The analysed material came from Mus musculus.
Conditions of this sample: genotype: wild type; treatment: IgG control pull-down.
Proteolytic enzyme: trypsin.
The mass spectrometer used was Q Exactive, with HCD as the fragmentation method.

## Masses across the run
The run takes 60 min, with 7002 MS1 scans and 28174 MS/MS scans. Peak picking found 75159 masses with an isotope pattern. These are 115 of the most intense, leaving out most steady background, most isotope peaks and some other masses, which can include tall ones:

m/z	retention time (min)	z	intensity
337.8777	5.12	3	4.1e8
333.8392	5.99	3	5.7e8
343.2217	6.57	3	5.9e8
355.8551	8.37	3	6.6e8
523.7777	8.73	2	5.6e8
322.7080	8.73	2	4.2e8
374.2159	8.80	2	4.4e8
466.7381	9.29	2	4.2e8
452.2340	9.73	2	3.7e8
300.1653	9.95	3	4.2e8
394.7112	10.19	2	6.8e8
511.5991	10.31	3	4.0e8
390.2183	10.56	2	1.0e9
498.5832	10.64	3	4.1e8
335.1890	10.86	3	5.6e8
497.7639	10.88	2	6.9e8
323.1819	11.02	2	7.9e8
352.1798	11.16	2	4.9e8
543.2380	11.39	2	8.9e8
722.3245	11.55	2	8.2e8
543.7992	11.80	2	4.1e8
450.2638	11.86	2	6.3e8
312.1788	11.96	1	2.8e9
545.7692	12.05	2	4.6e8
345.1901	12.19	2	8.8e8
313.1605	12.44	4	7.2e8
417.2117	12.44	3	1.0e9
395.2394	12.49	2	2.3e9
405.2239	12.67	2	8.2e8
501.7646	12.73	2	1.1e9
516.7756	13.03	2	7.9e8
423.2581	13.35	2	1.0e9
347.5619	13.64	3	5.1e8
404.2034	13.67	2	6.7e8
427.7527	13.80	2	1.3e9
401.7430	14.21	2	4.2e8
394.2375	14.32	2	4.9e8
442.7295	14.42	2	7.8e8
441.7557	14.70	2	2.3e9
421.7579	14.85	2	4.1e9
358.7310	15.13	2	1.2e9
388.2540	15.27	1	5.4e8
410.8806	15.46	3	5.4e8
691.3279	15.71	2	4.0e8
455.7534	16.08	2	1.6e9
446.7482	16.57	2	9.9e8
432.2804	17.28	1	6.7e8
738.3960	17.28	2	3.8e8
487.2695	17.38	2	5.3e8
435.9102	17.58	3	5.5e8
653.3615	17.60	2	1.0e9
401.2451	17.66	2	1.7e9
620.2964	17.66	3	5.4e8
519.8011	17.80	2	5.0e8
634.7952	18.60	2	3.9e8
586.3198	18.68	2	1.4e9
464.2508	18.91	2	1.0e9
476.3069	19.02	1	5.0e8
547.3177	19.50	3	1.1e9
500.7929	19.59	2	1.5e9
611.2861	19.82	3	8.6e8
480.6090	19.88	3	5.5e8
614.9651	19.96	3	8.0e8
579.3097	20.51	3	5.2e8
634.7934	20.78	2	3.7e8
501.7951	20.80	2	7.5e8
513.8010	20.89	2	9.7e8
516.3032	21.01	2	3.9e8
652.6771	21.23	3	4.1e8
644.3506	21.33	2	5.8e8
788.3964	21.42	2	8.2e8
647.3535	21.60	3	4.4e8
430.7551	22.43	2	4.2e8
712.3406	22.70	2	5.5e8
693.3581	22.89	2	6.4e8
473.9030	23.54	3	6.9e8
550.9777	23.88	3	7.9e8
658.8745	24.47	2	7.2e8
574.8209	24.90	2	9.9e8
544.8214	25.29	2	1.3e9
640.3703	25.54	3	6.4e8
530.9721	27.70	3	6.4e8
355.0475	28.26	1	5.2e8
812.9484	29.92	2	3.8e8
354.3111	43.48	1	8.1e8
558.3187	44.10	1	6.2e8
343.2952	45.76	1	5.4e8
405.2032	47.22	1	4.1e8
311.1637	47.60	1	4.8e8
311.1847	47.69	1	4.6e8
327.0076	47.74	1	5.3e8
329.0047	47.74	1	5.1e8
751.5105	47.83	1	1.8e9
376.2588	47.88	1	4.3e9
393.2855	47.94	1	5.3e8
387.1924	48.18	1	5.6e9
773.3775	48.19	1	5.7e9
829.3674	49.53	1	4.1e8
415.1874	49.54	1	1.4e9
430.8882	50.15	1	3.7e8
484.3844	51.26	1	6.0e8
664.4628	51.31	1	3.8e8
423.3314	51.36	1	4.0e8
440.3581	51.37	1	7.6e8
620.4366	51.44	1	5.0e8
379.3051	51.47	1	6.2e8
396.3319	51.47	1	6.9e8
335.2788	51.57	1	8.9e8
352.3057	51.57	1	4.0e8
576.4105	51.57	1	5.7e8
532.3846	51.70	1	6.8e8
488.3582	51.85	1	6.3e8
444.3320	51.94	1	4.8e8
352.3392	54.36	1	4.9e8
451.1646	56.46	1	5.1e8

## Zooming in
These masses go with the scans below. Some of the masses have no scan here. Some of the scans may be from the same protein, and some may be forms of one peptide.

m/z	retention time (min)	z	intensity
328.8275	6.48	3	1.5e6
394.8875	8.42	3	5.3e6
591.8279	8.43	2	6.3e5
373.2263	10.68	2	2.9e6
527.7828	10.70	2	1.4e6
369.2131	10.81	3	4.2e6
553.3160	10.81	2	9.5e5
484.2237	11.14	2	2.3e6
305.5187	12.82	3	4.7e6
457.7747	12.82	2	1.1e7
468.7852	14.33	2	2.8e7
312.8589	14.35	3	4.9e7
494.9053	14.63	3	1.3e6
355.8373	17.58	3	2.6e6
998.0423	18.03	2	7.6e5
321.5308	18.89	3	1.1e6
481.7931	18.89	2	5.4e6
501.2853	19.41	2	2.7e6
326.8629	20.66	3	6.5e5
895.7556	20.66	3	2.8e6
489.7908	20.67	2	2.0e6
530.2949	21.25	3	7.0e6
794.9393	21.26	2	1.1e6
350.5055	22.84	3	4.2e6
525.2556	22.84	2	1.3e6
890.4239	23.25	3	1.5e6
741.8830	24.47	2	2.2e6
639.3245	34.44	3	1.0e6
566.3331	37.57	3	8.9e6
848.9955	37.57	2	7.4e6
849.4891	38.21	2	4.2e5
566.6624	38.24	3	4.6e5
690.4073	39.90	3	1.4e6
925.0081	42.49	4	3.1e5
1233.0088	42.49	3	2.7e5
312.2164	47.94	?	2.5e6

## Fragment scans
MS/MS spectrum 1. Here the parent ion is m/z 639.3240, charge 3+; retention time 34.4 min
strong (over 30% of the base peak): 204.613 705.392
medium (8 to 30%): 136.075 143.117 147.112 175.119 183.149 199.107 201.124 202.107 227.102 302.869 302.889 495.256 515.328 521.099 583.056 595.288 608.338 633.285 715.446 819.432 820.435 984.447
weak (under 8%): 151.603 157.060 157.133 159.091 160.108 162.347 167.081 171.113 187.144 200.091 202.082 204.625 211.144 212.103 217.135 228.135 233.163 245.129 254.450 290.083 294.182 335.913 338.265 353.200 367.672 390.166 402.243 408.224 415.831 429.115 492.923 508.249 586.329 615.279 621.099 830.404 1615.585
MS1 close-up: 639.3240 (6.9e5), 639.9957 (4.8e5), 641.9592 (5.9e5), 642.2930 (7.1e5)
Fragment ions:
y1 +K 147.112
y2 +F 294.182
y3 +N 408.224
y3 2+ 204.613
y4 +S 495.256
y5 +I 608.338
y6 +P 705.392
y6 2+ 353.200
y7 +N 819.432
b2 +[+26.0157]-EA 227.102
b3 +Y 390.166
b5 +KD 633.285
b8 +FFG 984.447
b5-H2O 615.279
a2 199.107
internal GI-CO 143.117
internal GI 171.113
internal PI-CO 183.149
internal IS 201.124
internal SN 202.082
internal PI 211.144
internal NP 212.103
internal IN 228.135
imm Y 136.075
Ranked matches: {"[+26.0157]-EAYKDFFGINPISNFK": "90%"}
Source protein: Sarcalumenin (Srl, Q7TQ48)

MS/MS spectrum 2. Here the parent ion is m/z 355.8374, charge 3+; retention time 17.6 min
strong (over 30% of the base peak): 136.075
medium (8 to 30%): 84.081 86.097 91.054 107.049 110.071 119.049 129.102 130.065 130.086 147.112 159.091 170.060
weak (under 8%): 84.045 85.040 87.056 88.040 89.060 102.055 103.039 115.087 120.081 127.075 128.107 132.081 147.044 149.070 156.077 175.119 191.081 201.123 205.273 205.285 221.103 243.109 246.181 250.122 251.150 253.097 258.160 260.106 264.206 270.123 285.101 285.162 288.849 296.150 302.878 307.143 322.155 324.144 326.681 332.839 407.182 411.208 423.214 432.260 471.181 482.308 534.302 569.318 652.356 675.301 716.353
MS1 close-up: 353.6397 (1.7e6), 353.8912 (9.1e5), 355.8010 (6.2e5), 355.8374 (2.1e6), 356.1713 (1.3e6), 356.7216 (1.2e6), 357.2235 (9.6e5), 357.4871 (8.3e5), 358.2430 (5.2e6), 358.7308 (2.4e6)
Fragment ions:
y1 +K 147.112
y2 +V 246.181
y3 +W 432.260
y4 +H 569.318
y4 2+ 285.162
y5 +M[+15.9949] 716.353
y1-H2O 129.102
y1-NH3 130.086
y5-CH4SO 652.356
a2 322.155
internal M[+15.9949]H 285.101
internal HW-CO 296.150
internal HW 324.144
internal HWV 423.214
internal WM[+15.9949]H 471.181
imm K-NH3 84.081
imm H 110.071
imm Y 136.075
imm W 159.091
Ranked matches: {"YWM[+15.9949]HWVK": "99%"}
Source protein: HC protein (HC, A0A0C6E3V3) (or a close relative)

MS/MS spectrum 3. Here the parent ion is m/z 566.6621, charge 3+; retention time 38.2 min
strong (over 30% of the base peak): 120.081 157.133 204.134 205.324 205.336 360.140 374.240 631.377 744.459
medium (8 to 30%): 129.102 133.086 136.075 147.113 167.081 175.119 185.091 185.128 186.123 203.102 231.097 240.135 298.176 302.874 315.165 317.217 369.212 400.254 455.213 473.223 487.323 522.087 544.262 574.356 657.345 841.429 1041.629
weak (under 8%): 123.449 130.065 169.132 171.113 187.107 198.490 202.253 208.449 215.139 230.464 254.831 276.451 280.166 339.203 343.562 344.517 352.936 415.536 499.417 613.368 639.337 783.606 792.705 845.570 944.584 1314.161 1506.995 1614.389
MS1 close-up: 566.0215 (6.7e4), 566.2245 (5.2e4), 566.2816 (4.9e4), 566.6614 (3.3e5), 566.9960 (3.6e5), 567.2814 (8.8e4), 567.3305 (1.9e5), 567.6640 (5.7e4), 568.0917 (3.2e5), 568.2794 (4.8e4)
Fragment ions:
y1 +K 147.113
y2 +G 204.134
y3 +L 317.217
y4 +G 374.240
y5 +I 487.323
y6 +S 574.356
y7 +G 631.377
y8 +L 744.459
y10 +SL 944.584
y11 +P 1041.629
b2 +AI 185.128
b5 +TQ[+0.9840]E 544.262
b6 +L 657.345
b8 +PS 841.429
y1-H2O 129.102
y2-H2O 186.123
y2-NH3 187.107
y7-H2O 613.368
b6-H2O 639.337
a2 157.133
internal PS-H2O 167.081
internal LG 171.113
internal PS 185.091
internal TQ[+0.9840]-CO 203.102
internal IT 215.139
internal TQ[+0.9840] 231.097
internal LPS-H2O 280.166
internal LPS 298.176
internal GSIG 315.165
internal TQ[+0.9840]E 360.140
internal ITQ[+0.9840]E 473.223
Ranked matches: {"AITQ[+0.9840]ELPSLLGSIGLGK": "95%"}
Source protein: Sarcalumenin (Srl, Q7TQ48)

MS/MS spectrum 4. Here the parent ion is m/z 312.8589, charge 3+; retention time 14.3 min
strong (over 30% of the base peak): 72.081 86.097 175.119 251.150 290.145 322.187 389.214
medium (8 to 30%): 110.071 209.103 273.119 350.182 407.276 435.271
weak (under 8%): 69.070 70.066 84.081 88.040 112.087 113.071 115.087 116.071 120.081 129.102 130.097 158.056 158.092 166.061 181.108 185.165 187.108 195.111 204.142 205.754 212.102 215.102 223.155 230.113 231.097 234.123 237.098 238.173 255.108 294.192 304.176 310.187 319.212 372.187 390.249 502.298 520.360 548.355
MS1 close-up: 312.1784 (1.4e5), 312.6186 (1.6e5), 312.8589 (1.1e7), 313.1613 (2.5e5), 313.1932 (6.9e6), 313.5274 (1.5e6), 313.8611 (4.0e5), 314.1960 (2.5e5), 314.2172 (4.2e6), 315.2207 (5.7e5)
Fragment ions:
y1 +R 175.119
y2 +D 290.145
y3 +V 389.214
y3 2+ 195.111
y4 +L 502.298
b2 +IH 251.150
b3 +A 322.187
b4 +L 435.271
b5 +L 548.355
y1-NH3 158.092
y2-NH3 273.119
y3-NH3 372.187
b3-H2O 304.176
a2 223.155
a3 294.192
a4 407.276
a5 520.360
internal HA-CO 181.108
internal VD-CO 187.108
internal HA 209.103
internal VD 215.102
imm V 72.081
imm L/I 86.097
imm D 88.040
imm H 110.071
imm R-NH3 112.087
Ranked matches: {"IHALLVDR": "99%"}
Source protein: Sarcalumenin (Srl, Q7TQ48)

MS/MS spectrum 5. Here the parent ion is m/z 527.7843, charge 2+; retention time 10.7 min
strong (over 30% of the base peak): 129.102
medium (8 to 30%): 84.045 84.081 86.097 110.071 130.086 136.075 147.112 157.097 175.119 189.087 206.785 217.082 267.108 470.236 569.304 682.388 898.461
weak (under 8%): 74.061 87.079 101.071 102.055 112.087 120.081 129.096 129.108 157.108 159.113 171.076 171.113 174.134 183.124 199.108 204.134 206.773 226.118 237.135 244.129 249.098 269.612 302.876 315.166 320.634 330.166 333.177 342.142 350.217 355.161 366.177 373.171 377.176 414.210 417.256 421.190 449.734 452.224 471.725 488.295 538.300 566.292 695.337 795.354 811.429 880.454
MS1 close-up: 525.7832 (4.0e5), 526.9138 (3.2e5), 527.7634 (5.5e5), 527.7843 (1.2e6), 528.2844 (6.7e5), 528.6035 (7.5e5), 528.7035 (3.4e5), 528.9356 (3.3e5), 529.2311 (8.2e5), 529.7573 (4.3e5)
Fragment ions:
y1 +K 147.112
y2 +G 204.134
y3 +E 333.177
y4 +H 470.236
y5 +V 569.304
y6 +I 682.388
y7 +E 811.429
y8 +S 898.461
y8 2+ 449.734
b2 +GV 157.097
b3 +S 244.129
b4 +E 373.171
y1-NH3 130.086
y3-H2O 315.166
y4-H2O 452.224
y8-H2O 880.454
b3-H2O 226.118
b4-H2O 355.161
a2 129.102
internal SE-CO 189.087
internal SE 217.082
internal VH 237.135
internal HE-H2O 249.098
internal HE 267.108
internal SEI 330.166
internal IVH 350.217
internal VHE 366.177
imm E-H2O 84.045
imm K-NH3 84.081
imm L/I 86.097
imm E 102.055
imm H 110.071
Ranked matches: {"GVSEIVHEGK": "90%"}
Source protein: Fatty acid-binding protein, liver (Fabp1, P12710)

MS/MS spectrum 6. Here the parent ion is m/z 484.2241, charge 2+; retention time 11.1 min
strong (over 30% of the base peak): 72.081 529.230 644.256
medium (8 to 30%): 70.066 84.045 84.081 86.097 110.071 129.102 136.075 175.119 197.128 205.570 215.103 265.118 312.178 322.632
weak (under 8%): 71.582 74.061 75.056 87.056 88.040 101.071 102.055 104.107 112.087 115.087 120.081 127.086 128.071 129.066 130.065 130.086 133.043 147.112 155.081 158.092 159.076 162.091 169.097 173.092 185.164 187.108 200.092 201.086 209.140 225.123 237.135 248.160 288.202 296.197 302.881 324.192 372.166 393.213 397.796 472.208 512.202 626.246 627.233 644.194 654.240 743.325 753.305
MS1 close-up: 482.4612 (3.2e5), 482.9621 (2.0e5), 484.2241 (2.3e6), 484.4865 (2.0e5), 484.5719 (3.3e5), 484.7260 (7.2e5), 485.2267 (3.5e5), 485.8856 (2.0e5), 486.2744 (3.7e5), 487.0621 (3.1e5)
Fragment ions:
y1 +R 175.119
y2 +H 312.178
y3 +C[+57.0215] 472.208
y4 +G 529.230
y4 2+ 265.118
y5 +D 644.256
y5 2+ 322.632
y6 +V 743.325
y6 2+ 372.166
b2 +[-17.0265]-QL 225.123
b3 +V 324.192
y1-NH3 158.092
y4-NH3 512.202
y5-H2O 626.246
y5-NH3 627.233
a1 84.045
a2 197.128
a3 296.197
internal VD-CO 187.108
internal VD 215.103
imm V 72.081
imm L/I 86.097
imm D 88.040
imm Q 101.071
imm H 110.071
imm R-NH3 112.087
imm C(cam) 133.043
Ranked matches: {"[-17.0265]-QLVDGC[+57.0215]HR": "99%"}
Source protein: Alpha-1-syntrophin (Snta1, Q61234)

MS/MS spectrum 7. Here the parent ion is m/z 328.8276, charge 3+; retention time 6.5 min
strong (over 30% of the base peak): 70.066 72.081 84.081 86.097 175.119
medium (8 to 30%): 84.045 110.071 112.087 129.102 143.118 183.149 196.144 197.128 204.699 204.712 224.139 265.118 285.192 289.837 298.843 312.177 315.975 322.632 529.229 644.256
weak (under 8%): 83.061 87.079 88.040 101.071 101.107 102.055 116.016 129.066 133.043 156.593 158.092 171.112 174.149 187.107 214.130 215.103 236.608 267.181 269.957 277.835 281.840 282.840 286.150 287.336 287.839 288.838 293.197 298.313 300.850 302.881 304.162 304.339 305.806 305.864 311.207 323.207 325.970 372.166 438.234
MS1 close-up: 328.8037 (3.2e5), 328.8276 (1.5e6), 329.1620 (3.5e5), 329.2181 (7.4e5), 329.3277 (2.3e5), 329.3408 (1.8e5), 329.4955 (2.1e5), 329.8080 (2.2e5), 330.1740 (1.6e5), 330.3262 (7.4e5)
Relative to scan 6, the neutral mass is about 17.03 Da heavier. Shared peaks include scan 6's y1, y2, y4, y4 2+, y5, y5 2+ and y6 2+.
Fragment ions:
y1 +R 175.119
y2 +H 312.177
y2 2+ 156.593
y3 2+ +C[+57.0215] 236.608
y4 +G 529.229
y4 2+ 265.118
y5 +D 644.256
y5 2+ 322.632
y6 2+ +V 372.166
y1-NH3 158.092
b2-H2O 224.139
b3-H2O 323.207
b4-H2O 438.234
a1 101.071
internal VD-CO 187.107
internal VD 215.103
imm V 72.081
imm Q-NH3 84.045
imm L/I 86.097
imm D 88.040
imm H 110.071
imm R-NH3 112.087
imm C(cam) 133.043
Ranked matches: {"QLVDGC[+57.0215]HR": "99%"}
Source protein: Alpha-1-syntrophin (Snta1, Q61234)

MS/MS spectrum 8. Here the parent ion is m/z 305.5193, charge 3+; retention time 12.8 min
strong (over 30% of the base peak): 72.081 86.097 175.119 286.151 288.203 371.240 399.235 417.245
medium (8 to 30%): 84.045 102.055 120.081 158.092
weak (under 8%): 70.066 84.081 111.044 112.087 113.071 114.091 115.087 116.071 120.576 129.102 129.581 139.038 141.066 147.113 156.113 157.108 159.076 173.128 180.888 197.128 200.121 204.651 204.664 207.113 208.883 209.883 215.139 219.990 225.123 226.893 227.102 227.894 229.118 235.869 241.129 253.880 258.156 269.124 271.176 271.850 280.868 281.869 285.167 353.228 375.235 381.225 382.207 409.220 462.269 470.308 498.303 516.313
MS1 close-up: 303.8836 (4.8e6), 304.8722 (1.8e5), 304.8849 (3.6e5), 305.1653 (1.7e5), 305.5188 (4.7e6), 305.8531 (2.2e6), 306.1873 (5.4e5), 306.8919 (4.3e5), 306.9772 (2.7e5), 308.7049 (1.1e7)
Fragment ions:
y1 +R 175.119
y2 +L 288.203
y3 +E 417.245
y4 +V 516.313
b2 +RE 286.151
b3 +L 399.235
b3 2+ 200.121
b4 +V 498.303
y1-H2O 157.108
y1-NH3 158.092
y2-NH3 271.176
b2-NH3 269.124
b3-H2O 381.225
b3-NH3 382.207
a2 258.156
a3 371.240
a4 470.308
internal VE 229.118
imm V 72.081
imm E-H2O 84.045
imm L/I 86.097
imm E 102.055
imm R-NH3 112.087
Ranked matches: {"RELVELR": "99%"}
Source protein: TFG protein (Tfg, Q9Z1A1)

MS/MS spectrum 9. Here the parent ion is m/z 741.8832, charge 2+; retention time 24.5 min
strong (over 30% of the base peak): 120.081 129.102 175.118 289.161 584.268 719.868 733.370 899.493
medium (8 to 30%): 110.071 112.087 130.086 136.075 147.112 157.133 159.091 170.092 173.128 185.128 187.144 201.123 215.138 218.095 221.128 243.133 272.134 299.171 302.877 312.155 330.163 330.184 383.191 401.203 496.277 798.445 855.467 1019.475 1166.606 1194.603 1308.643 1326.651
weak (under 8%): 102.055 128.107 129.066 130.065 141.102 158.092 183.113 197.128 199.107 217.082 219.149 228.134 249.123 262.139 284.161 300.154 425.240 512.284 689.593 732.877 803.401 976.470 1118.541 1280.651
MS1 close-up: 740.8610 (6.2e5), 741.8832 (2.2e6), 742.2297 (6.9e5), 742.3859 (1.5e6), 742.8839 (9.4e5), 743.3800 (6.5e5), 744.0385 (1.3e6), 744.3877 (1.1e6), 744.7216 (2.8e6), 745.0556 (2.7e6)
Fragment ions:
y1 +R 175.118
y2 +N 289.161
y7 798.445
y8 +T 899.493
b2 +VT 201.123
b5 +FVD[+21.9819] 584.268
b11 1194.603
b12 +N 1308.643
y1-NH3 158.092
y2-NH3 272.134
y9-NH3 1019.475
y10-NH3 1118.541
b2-H2O 183.113
b3-H2O 330.184
a2 173.128
a11 1166.606
a12 1280.651
precursor-H2O 2+ 732.877
precursor-NH3 2+ 733.370
internal TP 199.107
internal IE-CO 215.138
internal TF-CO 221.128
internal IE 243.133
internal TF 249.123
imm E 102.055
imm R-NH3 112.087
imm F 120.081
Ranked matches: {"VTFVDTPGIIENR and a sodium ion in place of a proton (+21.982 Da), position not fixed by the fragments": "40%"}
Source protein: Sarcalumenin (Srl, Q7TQ48), if the peptide is right

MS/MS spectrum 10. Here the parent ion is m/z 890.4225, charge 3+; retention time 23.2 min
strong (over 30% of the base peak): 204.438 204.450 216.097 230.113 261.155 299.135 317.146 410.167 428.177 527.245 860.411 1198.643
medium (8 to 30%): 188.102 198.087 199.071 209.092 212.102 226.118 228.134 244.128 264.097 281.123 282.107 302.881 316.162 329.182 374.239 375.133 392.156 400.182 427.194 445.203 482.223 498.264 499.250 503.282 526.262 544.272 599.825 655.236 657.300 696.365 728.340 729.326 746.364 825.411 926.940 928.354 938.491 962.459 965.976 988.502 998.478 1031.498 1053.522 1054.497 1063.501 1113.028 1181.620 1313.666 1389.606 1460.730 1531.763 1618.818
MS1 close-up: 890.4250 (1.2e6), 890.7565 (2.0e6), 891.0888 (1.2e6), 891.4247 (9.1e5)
Fragment ions:
y2 +NK 261.155
y3 +I 374.239
y4 +E 503.282
y7 +NQD 860.411
y8 +K 988.502
y10 +PL 1198.643
y10 2+ 599.825
y11 +D 1313.666
y12 +F 1460.730
y13 +A 1531.763
y14 +S 1618.818
y16 2+ +SM[+15.9949] 926.940
y19 2+ +MAA 1063.501
y20 2+ +V 1113.028
b2 +QS 216.097
b3 +T 317.146
b4 +Q 445.203
b5 +V 544.272
b18 2+ 962.459
y2-NH3 244.128
y10-NH3 1181.620
y19-CH4SO 2+ 1031.498
y19-H2O 2+ 1054.497
b2-H2O 198.087
b2-NH3 199.071
b3-H2O 299.135
b4-H2O 427.194
b4-NH3 428.177
b5-H2O 526.262
b5-NH3 527.245
b6-H2O 657.300
b7-H2O 728.340
b7-NH3 729.326
a2 188.102
internal TQ-H2O 212.102
internal QV 228.134
internal TQ 230.113
internal TQV 329.182
internal PLKNQD 696.365
Ranked matches: {"QSTQVMAASM[+15.9949]SAFDPLKNQDEINK": "99%"}
Source protein: TFG protein (Tfg, Q9Z1A1)

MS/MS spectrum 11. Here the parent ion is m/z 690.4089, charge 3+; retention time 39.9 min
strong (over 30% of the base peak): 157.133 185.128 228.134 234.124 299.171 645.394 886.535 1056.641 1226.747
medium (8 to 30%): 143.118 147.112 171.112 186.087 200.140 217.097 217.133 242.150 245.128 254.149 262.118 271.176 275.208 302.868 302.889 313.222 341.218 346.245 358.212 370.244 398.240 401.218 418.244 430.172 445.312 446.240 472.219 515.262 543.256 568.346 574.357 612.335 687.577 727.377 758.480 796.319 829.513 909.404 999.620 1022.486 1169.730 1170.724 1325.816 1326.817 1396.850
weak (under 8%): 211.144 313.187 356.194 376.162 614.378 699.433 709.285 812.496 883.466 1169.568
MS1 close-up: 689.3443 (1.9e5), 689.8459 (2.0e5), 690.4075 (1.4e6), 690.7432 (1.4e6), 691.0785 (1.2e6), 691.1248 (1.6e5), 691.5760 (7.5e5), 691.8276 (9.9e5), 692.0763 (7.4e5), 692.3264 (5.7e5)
Fragment ions:
y1 +K 147.112
y2 +K 275.208
y3 +A 346.245
y4 +V 445.312
y5 +E 574.357
y6 +A 645.394
y7 +L 758.480
y8 +A 829.513
y9 +G 886.535
y10 +I 999.620
y11 +G 1056.641
y12 +L 1169.730
y13 +G 1226.747
y14 +V 1325.816
y15 +A 1396.850
y18 2+ +GGL 812.496
b2 +LA 185.128
b3 +N 299.171
b4 +F 446.240
b6-NH3 543.256
b8-NH3 727.377
b10-NH3 883.466
a2 157.133
a3 271.176
a4 418.244
internal GL-CO 143.118
internal GL 171.112
internal AN 186.087
internal AK 200.140
internal GGL 228.134
internal NF-CO 234.124
internal GLA 242.150
internal NF 262.118
internal GALA 313.187
internal GLAV 341.218
internal NFGG 376.162
y14 M+1 1326.817
Ranked matches: {"LANFGGLAVGLGIGALAEVAKK": "99%"}
Source protein: Atypical kinase COQ8A, mitochondrial (Coq8a, Q60936)

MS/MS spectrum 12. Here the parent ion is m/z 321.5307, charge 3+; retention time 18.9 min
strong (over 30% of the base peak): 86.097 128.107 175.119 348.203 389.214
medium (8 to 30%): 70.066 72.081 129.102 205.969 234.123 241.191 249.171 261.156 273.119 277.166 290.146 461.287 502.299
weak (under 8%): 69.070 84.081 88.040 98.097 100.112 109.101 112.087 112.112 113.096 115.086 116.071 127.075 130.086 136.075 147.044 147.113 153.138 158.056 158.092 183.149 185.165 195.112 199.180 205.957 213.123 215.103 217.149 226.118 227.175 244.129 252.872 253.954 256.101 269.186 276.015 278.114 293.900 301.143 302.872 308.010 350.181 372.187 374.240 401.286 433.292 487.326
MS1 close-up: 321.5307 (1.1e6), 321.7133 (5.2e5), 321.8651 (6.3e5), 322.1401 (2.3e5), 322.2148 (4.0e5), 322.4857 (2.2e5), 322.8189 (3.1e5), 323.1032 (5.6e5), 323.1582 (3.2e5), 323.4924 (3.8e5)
Compared with scan 4, this peptide measures about 26.02 Da heavier. Shared peaks include scan 4's y1, y2, y3, y3 2+ and y4. Moved by the same mass: scan 4's b2 to 277.166, b3 to 348.203, b4 to 461.287.
Fragment ions:
y1 +R 175.119
y2 +D 290.146
y3 +V 389.214
y3 2+ 195.112
y4 +L 502.299
b2 +[+26.0157]-IH 277.166
b3 +A 348.203
b4 +L 461.287
y1-NH3 158.092
y2-NH3 273.119
y3-NH3 372.187
a1 112.112
a2 249.171
a4 433.292
internal LL-CO 199.180
internal VD 215.103
internal LL 227.175
imm V 72.081
imm L/I 86.097
imm D 88.040
imm R-NH3 112.087
Ranked matches: {"[+26.0157]-IHALLVDR": "90%"}
Source protein: Sarcalumenin (Srl, Q7TQ48)

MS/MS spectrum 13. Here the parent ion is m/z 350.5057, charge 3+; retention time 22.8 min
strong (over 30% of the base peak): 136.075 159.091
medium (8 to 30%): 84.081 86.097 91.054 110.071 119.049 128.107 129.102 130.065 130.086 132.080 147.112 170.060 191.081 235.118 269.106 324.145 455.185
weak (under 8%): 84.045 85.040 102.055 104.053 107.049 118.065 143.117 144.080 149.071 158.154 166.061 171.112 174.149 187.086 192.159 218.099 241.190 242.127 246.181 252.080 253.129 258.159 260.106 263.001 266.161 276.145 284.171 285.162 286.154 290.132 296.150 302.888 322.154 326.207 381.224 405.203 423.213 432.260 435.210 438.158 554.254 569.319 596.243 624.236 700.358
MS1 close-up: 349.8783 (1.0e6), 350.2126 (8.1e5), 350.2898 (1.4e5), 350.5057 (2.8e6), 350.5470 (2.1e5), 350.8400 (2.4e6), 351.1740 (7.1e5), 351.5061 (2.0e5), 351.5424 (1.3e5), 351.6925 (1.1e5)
Relative to scan 2, this peptide measures about 16.00 Da lighter. Recurring here: that scan's y1, y2, y3, y4 and y4 2+. Moved by the same mass: that scan's y5 to 700.358.
Fragment ions:
y1 +K 147.112
y2 +V 246.181
y3 +W 432.260
y4 +H 569.319
y4 2+ 285.162
y5 +M 700.358
y6 3+ +W 296.150
y1-H2O 129.102
y1-NH3 130.086
y6-NH3 2+ 435.210
a2 322.154
internal WV-CO 258.159
internal MH 269.106
internal WV 286.154
internal HW 324.145
internal HWV 423.213
internal WMH 455.185
internal MHWV 554.254
imm K-NH3 84.081
imm M 104.053
imm H 110.071
imm Y 136.075
imm W 159.091
Ranked matches: {"YWMHWVK": "98%"}
Source protein: HC protein (HC, A0A0C6E3V3) (or a close relative)

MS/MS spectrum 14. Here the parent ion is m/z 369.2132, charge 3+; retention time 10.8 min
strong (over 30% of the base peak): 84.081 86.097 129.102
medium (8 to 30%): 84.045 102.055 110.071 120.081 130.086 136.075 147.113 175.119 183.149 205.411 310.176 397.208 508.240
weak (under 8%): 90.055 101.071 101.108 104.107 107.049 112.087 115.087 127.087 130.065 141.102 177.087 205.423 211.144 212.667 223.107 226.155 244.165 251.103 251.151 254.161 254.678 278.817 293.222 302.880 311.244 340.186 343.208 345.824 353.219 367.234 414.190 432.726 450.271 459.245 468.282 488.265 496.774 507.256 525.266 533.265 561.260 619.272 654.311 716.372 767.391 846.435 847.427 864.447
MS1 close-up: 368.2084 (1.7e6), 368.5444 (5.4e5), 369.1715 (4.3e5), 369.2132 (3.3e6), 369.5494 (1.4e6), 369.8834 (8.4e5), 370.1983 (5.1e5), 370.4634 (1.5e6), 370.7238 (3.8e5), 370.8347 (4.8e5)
Fragment ions:
y1 +K 147.113
y2 +Y 310.176
y3 +S 397.208
y4 +Q 525.266
y5 +E 654.311
y6 +L 767.391
y7 +P 864.447
y7 2+ 432.726
y8 2+ +K 496.774
y1-H2O 129.102
y1-NH3 130.086
y4-H2O 507.256
y4-NH3 508.240
y7-H2O 846.435
y8-NH3 2+ 488.265
a3 311.244
internal PLE 340.186
internal KPLE 468.282
imm E-H2O 84.045
imm K-NH3 84.081
imm L/I 86.097
imm Q 101.071
imm K 101.108
imm E 102.055
imm Y 136.075
Ranked matches: {"IKPLEQSYK": "99%"}
Source protein: Sarcalumenin (Srl, Q7TQ48)

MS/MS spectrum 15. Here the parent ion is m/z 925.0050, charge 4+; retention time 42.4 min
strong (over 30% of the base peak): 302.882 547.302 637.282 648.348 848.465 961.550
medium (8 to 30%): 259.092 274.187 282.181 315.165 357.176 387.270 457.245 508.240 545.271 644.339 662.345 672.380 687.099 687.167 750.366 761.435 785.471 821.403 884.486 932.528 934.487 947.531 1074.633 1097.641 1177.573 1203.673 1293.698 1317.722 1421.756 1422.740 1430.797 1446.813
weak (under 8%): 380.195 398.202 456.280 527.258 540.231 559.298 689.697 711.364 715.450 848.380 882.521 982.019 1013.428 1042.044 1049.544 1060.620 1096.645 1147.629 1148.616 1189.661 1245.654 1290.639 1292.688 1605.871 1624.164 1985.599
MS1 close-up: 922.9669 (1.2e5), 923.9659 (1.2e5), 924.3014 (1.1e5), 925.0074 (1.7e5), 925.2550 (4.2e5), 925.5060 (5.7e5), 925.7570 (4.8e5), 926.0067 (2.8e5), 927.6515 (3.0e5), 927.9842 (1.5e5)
Fragment ions:
y2 +VR 274.187
y3 +L 387.270
y4 +C[+57.0215] 547.302
y5 +T 648.348
y6 +L 761.435
y7 +S 848.465
y8 +L 961.550
y9 +L 1074.633
y10 +E 1203.673
y11 +N 1317.722
y12 +L 1430.797
b6 662.345
b13 1446.813
b19 2+ 1042.044
b3-H2O 282.181
b6-H2O 644.339
internal EE 259.092
internal TVN 315.165
internal LNE 357.176
internal PPPSE 508.240
internal PPSEE 540.231
internal PPQVH 559.298
internal PPPSEE 637.282
internal PPQVHL 672.380
Ranked matches: {"VTVNTFPPQVHLLPPPSEELALNELLSLTC[+57.0215]LVR": "90%"}
Source protein: a variant or close relative of Igh protein (Igh, Q58E61)

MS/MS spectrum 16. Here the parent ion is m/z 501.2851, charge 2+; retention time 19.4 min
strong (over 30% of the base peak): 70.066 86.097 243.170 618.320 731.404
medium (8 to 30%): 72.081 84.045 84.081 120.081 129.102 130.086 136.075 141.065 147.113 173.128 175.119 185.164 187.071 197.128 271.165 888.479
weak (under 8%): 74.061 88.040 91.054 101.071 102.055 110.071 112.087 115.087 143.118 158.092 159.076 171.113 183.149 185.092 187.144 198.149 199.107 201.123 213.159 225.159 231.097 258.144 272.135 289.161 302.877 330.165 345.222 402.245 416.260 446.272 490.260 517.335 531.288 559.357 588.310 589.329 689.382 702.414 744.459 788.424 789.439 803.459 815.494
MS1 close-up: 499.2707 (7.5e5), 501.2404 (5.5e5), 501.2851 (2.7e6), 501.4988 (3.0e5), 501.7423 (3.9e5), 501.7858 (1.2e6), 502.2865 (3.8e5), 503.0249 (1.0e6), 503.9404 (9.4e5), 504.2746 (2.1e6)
Fragment ions:
y1 +K 147.113
y5 517.335
y8 +GGL 744.459
y9 +A 815.494
b2 +AD 187.071
y1-H2O 129.102
y1-NH3 130.086
y2-NH3 243.170
a2 159.076
internal GIS 258.144
imm K-NH3 84.081
imm L/I 86.097
imm D 88.040
Ranked matches: {"ADAGGLGISIK": "90%"}
Source protein: Alpha-1-syntrophin (Snta1, Q61234)
Looks chimeric with: VLSIGDGIAR, charge 2, m/z 500.79; its peaks: y1 175.119, b2 213.159, y4 416.260, y5 531.288, y6 588.310, y8 788.424

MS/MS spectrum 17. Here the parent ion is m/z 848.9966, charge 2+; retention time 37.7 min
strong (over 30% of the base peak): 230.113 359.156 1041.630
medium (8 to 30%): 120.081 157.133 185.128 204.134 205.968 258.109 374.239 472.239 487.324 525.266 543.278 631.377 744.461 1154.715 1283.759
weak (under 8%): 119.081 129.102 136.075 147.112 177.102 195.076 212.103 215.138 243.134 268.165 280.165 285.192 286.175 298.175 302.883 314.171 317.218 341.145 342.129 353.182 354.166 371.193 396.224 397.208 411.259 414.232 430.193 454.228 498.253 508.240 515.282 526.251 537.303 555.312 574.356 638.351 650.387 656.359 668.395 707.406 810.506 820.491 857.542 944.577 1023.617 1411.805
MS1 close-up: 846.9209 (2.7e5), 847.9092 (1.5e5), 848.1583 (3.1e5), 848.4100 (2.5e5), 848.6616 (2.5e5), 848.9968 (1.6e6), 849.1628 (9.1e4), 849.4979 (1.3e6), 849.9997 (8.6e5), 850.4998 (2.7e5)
Against scan 3, the neutral mass is about 0.99 Da lighter. Recurring here: scan 3's y3, y4, y5, y6, y7, y8, y10 and y11. Shifted by that mass: that scan's b5 to 543.278, b6 to 656.359.
Fragment ions:
y1 +K 147.112
y2 +G 204.134
y3 +L 317.218
y4 +G 374.239
y5 +I 487.324
y6 +S 574.356
y7 +G 631.377
y8 +L 744.461
y9 +L 857.542
y10 +S 944.577
y11 +P 1041.630
y12 +L 1154.715
y13 +E 1283.759
y14 +Q 1411.805
b2 +AI 185.128
b3 +T 286.175
b4 +Q 414.232
b5 +E 543.278
b6 +L 656.359
y1-H2O 129.102
y11-H2O 1023.617
b3-H2O 268.165
b4-H2O 396.224
b4-NH3 397.208
b5-H2O 525.266
b5-NH3 526.251
b6-H2O 638.351
a2 157.133
a5 515.282
internal TQ-H2O 212.103
internal IT 215.138
internal TQ 230.113
internal EL 243.134
internal QE 258.109
internal LPS-H2O 280.165
internal LPS 298.175
internal TQE-H2O 341.145
internal QEL-H2O 353.182
internal TQE 359.156
internal QEL 371.193
internal LPSL 411.259
internal ITQE 472.239
internal PSLLGS 555.312
Ranked matches: {"AITQELPSLLGSIGLGK": "99%"}
Source protein: Sarcalumenin (Srl, Q7TQ48)

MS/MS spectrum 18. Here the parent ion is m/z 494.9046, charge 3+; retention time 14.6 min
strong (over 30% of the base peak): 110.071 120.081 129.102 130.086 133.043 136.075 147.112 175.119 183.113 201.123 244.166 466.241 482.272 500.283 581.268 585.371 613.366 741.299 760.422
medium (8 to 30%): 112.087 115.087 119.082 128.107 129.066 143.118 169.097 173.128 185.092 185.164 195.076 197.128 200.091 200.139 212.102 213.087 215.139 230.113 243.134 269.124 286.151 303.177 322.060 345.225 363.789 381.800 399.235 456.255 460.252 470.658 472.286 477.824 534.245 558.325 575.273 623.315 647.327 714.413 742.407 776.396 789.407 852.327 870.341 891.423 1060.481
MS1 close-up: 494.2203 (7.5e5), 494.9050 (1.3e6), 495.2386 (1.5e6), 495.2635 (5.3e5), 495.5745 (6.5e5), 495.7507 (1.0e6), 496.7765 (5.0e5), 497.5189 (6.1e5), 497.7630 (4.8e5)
Fragment ions:
y1 +R 175.119
y2 +Q 303.177
y3 +Y 466.241
y4 +D 581.268
y5 +C[+57.0215] 741.299
y6 +E 870.341
b2 +RE 286.151
b3 +L 399.235
b4 +T 500.283
b5 +L 613.366
b6 +E 742.407
y6-H2O 852.327
b2-NH3 269.124
b4-H2O 482.272
a4 472.286
a5 585.371
a6 714.413
imm R-NH3 112.087
imm C(cam) 133.043
imm Y 136.075
Ranked matches: {"RELTLEC[+57.0215]DYQR": "99%"}
Source protein: Atypical kinase COQ8A, mitochondrial (Coq8a, Q60936)

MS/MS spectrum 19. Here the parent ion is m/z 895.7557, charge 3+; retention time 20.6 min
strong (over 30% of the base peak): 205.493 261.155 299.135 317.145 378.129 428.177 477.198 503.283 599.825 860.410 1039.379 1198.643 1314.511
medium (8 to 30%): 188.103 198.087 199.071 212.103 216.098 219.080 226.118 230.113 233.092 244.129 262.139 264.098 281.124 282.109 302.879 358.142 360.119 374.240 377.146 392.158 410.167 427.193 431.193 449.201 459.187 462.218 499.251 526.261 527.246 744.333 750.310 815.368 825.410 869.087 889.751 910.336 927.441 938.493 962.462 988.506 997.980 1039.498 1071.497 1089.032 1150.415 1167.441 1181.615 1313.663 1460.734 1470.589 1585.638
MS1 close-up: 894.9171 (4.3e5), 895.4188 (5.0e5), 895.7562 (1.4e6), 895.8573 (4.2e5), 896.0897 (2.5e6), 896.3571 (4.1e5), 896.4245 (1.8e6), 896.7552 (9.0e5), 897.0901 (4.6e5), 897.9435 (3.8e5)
Relative to scan 10, the neutral mass is about 16.00 Da heavier. Shared peaks include that scan's y3, y4, y7, y8, y10, y10 2+, y11 and y12. Moved by the same mass, divided by the ion's charge: scan 10's y19 2+ to 1071.497.
Fragment ions:
y2 +NK 261.155
y3 +I 374.240
y4 +E 503.283
y7 +NQD 860.410
y8 +K 988.506
y10 +PL 1198.643
y10 2+ 599.825
y11 +D 1313.663
y12 +F 1460.734
y17 2+ 962.462
y18 2+ +A 997.980
y19 2+ +M[+15.9949] 1071.497
b2 +QS 216.098
b3 +T 317.145
y2-NH3 244.129
y10-NH3 1181.615
y19-CH4SO 2+ 1039.498
b2-H2O 198.087
b2-NH3 199.071
b3-H2O 299.135
b4-H2O 427.193
b4-NH3 428.177
b5-H2O 526.261
b5-NH3 527.246
b7-H2O 744.333
b8-H2O 815.368
b14-NH3 1470.589
a2 188.103
precursor-H2O 3+ 889.751
internal TQ-H2O 212.103
internal M[+15.9949]A 219.080
internal TQ 230.113
internal M[+15.9949]AAS 377.146
internal AFDP 431.193
Ranked matches: {"QSTQVM[+15.9949]AASM[+15.9949]SAFDPLKNQDEINK": "99%"}
Source protein: TFG protein (Tfg, Q9Z1A1)

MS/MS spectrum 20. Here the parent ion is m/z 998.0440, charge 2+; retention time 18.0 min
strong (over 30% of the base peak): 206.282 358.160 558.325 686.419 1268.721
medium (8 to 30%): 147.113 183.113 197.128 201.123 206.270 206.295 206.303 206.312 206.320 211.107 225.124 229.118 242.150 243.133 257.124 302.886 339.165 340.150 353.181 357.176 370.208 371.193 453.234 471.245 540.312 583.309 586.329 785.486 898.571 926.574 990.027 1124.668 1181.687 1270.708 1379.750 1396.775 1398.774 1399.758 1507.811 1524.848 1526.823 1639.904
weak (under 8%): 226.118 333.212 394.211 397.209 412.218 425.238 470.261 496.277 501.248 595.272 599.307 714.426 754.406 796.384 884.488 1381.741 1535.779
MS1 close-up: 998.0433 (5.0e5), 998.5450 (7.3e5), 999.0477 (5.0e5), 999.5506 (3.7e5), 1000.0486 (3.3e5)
Fragment ions:
y1 +K 147.113
y3 +SV 333.212
y6 +PGA 558.325
y7 +K 686.419
y8 +V 785.486
y9 +L 898.571
y11 +PE 1124.668
y12 +G 1181.687
y13 +S 1268.721
y14 +Q 1396.775
y15 +Q 1524.848
b2 +EV 229.118
b3 +Q[+0.9840] 358.160
b4 +L 471.245
b5 +Q 599.307
y6-H2O 540.312
y14-NH3 1379.750
y15-NH3 1507.811
y15-NH3 2+ 754.406
b2-H2O 211.107
b3-H2O 340.150
b4-H2O 453.234
b7-H2O 796.384
a2 201.123
internal PGA 226.118
internal LQ 242.150
internal Q[+0.9840]L 243.133
internal QQ 257.124
internal LQQ 370.208
internal Q[+0.9840]LQ 371.193
internal GPEL 397.209
internal PGASV 412.218
internal VQ[+0.9840]LQ 470.261
Ranked matches: {"EVQ[+0.9840]LQQSGPELVKPGASVK": "85%"}
Source protein: Igh protein (Igh, Q2KHS9) (or a close relative)

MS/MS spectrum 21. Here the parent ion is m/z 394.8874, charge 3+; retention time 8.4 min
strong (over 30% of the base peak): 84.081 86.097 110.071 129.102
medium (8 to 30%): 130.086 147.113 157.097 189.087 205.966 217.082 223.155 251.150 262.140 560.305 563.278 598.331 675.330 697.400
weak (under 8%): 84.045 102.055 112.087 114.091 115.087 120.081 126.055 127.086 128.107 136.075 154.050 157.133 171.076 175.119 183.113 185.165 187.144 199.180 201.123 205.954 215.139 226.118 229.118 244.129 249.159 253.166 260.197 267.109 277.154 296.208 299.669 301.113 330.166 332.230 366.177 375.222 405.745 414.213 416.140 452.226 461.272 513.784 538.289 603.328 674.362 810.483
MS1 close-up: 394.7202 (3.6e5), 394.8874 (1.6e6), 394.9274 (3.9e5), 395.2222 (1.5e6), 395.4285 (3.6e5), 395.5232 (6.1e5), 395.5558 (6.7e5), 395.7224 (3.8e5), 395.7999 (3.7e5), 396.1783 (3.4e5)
Against scan 5, the neutral mass is about 128.09 Da heavier. The peaks in common include that scan's b2, b3 and y1. Moved by the same mass: scan 5's y2 to 332.230 (y3 here), y3 to 461.272 (y4 here), y4 to 598.331 (y5 here), y5 to 697.400 (y6 here), y6 to 810.483 (y7 here).
Fragment ions:
y1 +K 147.113
y3 +GK 332.230
y4 +E 461.272
y5 +H 598.331
y5 2+ 299.669
y6 +V 697.400
y7 +I 810.483
y7 2+ 405.745
y9 2+ +SE 513.784
b2 +GV 157.097
b3 +S 244.129
y1-NH3 130.086
b3-H2O 226.118
a2 129.102
internal SE-CO 189.087
internal SE 217.082
internal HE 267.109
internal SEI 330.166
internal VHE 366.177
internal HEGK 452.226
imm E-H2O 84.045
imm K-NH3 84.081
imm L/I 86.097
imm E 102.055
imm H 110.071
Ranked matches: {"GVSEIVHEGKK": "99%"}
Source protein: Fatty acid-binding protein, liver (Fabp1, P12710)

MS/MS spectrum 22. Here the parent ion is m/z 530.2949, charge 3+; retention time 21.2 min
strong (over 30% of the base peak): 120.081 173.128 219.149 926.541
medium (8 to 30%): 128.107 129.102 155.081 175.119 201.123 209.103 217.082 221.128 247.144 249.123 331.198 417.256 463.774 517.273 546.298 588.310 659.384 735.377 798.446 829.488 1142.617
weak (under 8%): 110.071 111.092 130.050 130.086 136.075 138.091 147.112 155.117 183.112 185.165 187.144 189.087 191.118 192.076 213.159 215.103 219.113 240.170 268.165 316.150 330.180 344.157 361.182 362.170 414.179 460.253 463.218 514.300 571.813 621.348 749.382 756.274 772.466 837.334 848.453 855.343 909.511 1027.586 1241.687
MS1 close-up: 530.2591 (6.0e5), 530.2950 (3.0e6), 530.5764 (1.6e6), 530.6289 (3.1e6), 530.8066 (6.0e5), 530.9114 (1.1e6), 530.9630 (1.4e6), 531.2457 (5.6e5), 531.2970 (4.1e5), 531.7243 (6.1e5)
Fragment ions:
y1 +K 147.112
y3 +NR 417.256
y4 +E 546.298
y5 +I 659.384
y6 +I 772.466
y7 +G 829.488
y8 +P 926.541
y8 2+ 463.774
y9 +T 1027.586
y9 2+ 514.300
y10 +D 1142.617
y10 2+ 571.813
y11 +V 1241.687
y11 2+ 621.348
b2 +VT 201.123
y1-H2O 129.102
y1-NH3 130.086
y8-NH3 909.511
b2-H2O 183.112
b3-H2O 330.180
a2 173.128
internal PG 155.081
internal DT-CO 189.087
internal VD 215.103
internal DT 217.082
internal FV-CO 219.149
internal TF-CO 221.128
internal FV 247.144
internal TF 249.123
internal PGI 268.165
internal VDT 316.150
internal FVD 362.170
internal TFVD 463.218
imm F 120.081
Ranked matches: {"VTFVDTPGIIENRK": "99%"}
Source protein: Sarcalumenin (Srl, Q7TQ48)

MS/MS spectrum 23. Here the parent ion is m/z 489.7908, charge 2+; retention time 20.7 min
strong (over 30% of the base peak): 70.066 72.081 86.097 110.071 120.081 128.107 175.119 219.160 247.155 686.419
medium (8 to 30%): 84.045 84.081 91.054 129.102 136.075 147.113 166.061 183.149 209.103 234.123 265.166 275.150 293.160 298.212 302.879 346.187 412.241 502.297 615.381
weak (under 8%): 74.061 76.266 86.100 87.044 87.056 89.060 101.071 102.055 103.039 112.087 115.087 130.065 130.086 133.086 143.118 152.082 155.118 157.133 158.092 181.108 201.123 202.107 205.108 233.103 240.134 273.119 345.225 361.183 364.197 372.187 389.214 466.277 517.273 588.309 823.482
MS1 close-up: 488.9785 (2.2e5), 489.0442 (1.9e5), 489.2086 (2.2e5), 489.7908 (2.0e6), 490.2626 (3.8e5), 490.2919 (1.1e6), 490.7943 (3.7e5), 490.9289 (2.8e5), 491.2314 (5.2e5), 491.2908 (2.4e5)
Relative to scan 4, the neutral mass is about 42.01 Da heavier. Shared peaks include scan 4's y1, y3 and y4. Moved by the same mass: scan 4's b2 to 293.160, b3 to 364.197.
Fragment ions:
y1 +R 175.119
y3 +VD 389.214
y4 +L 502.297
y5 +L 615.381
y6 +A 686.419
y7 +H 823.482
y7 2+ 412.241
b2 +[+42.0106]-IH 293.160
b3 +A 364.197
y1-NH3 158.092
y2-NH3 273.119
y3-NH3 372.187
b2-H2O 275.150
b3-H2O 346.187
a1 128.107
a2 265.166
internal HA-CO 181.108
internal HA 209.103
internal ALL 298.212
imm V 72.081
imm L/I 86.097
imm H 110.071
imm R-NH3 112.087
Ranked matches: {"[+42.0106]-IHALLVDR": "85%"}
Source protein: Sarcalumenin (Srl, Q7TQ48)

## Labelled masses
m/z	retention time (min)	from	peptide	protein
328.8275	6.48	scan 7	QLVDGC[+57.0215]HR	Snta1
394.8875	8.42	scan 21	GVSEIVHEGKK	Fabp1
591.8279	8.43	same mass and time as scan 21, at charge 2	GVSEIVHEGKK	Fabp1
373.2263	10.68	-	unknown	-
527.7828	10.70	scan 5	GVSEIVHEGK	Fabp1
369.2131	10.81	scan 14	IKPLEQSYK	Srl
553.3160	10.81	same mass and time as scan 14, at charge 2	IKPLEQSYK	Srl
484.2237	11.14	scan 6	[-17.0265]-QLVDGC[+57.0215]HR	Snta1
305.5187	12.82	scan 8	RELVELR	Tfg
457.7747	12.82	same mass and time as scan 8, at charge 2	RELVELR	Tfg
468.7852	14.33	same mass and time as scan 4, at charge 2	IHALLVDR	Srl
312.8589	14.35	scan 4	IHALLVDR	Srl
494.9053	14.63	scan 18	RELTLEC[+57.0215]DYQR	Coq8a
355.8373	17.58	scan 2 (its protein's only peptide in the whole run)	YWM[+15.9949]HWVK	HC protein (A0A0C6E3V3) (or a close relative) (rests on one peptide)
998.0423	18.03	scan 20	EVQ[+0.9840]LQQSGPELVKPGASVK	Igh (or a close relative)
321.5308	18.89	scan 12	[+26.0157]-IHALLVDR	Srl
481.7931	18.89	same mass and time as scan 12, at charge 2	[+26.0157]-IHALLVDR	Srl
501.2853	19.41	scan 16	ADAGGLGISIK	Snta1
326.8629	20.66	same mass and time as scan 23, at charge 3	[+42.0106]-IHALLVDR	Srl
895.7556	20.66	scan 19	QSTQVM[+15.9949]AASM[+15.9949]SAFDPLKNQDEINK	Tfg
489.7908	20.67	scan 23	[+42.0106]-IHALLVDR	Srl
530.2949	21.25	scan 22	VTFVDTPGIIENRK	Srl
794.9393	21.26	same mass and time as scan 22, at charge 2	VTFVDTPGIIENRK	Srl
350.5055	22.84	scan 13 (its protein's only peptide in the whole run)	YWMHWVK	HC protein (A0A0C6E3V3) (or a close relative) (rests on one peptide)
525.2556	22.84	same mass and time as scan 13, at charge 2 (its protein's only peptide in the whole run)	YWMHWVK	HC protein (A0A0C6E3V3) (or a close relative) (rests on one peptide)
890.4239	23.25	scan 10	QSTQVMAASM[+15.9949]SAFDPLKNQDEINK	Tfg
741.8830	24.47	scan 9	VTFVDTPGIIENR, carrying a sodium ion in place of a proton (+21.982 Da) at an undetermined site (only a guess)	Srl, if the peptide is right
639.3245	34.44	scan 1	[+26.0157]-EAYKDFFGINPISNFK	Srl
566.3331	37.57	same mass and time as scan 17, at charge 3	AITQELPSLLGSIGLGK	Srl
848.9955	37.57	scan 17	AITQELPSLLGSIGLGK	Srl
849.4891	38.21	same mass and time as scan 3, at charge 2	AITQ[+0.9840]ELPSLLGSIGLGK	Srl
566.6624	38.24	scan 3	AITQ[+0.9840]ELPSLLGSIGLGK	Srl
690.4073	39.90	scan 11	LANFGGLAVGLGIGALAEVAKK	Coq8a
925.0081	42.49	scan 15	VTVNTFPPQVHLLPPPSEELALNELLSLTC[+57.0215]LVR	a variant or close relative of Igh
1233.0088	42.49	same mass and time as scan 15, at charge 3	VTVNTFPPQVHLLPPPSEELALNELLSLTC[+57.0215]LVR	a variant or close relative of Igh
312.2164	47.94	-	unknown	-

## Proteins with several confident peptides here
- Scans 1, 3, 4, 12, 14, 17, 22 and 23: 5 peptides of Sarcalumenin (Srl, Q7TQ48). These scans cover residues 67-75, 185-198, 341-348, 398-413 and 433-449 of its 472 residues. Scan 9 may belong here too.
- Scans 5 and 21: 2 peptides of Fatty acid-binding protein, liver (Fabp1, P12710). These scans cover residues 37-47 of its 127 residues.
- Scans 6, 7 and 16: 2 peptides of Alpha-1-syntrophin (Snta1, Q61234). These scans cover residues 87-97 and 393-400 of its 503 residues.
- Scans 8, 10 and 19: 2 peptides of TFG protein (Tfg, Q9Z1A1). These scans cover residues 107-113 and 157-180 of its 397 residues.
- Scans 11 and 18: 2 peptides of Atypical kinase COQ8A, mitochondrial (Coq8a, Q60936). These scans cover residues 211-232 and 397-407 of its 645 residues.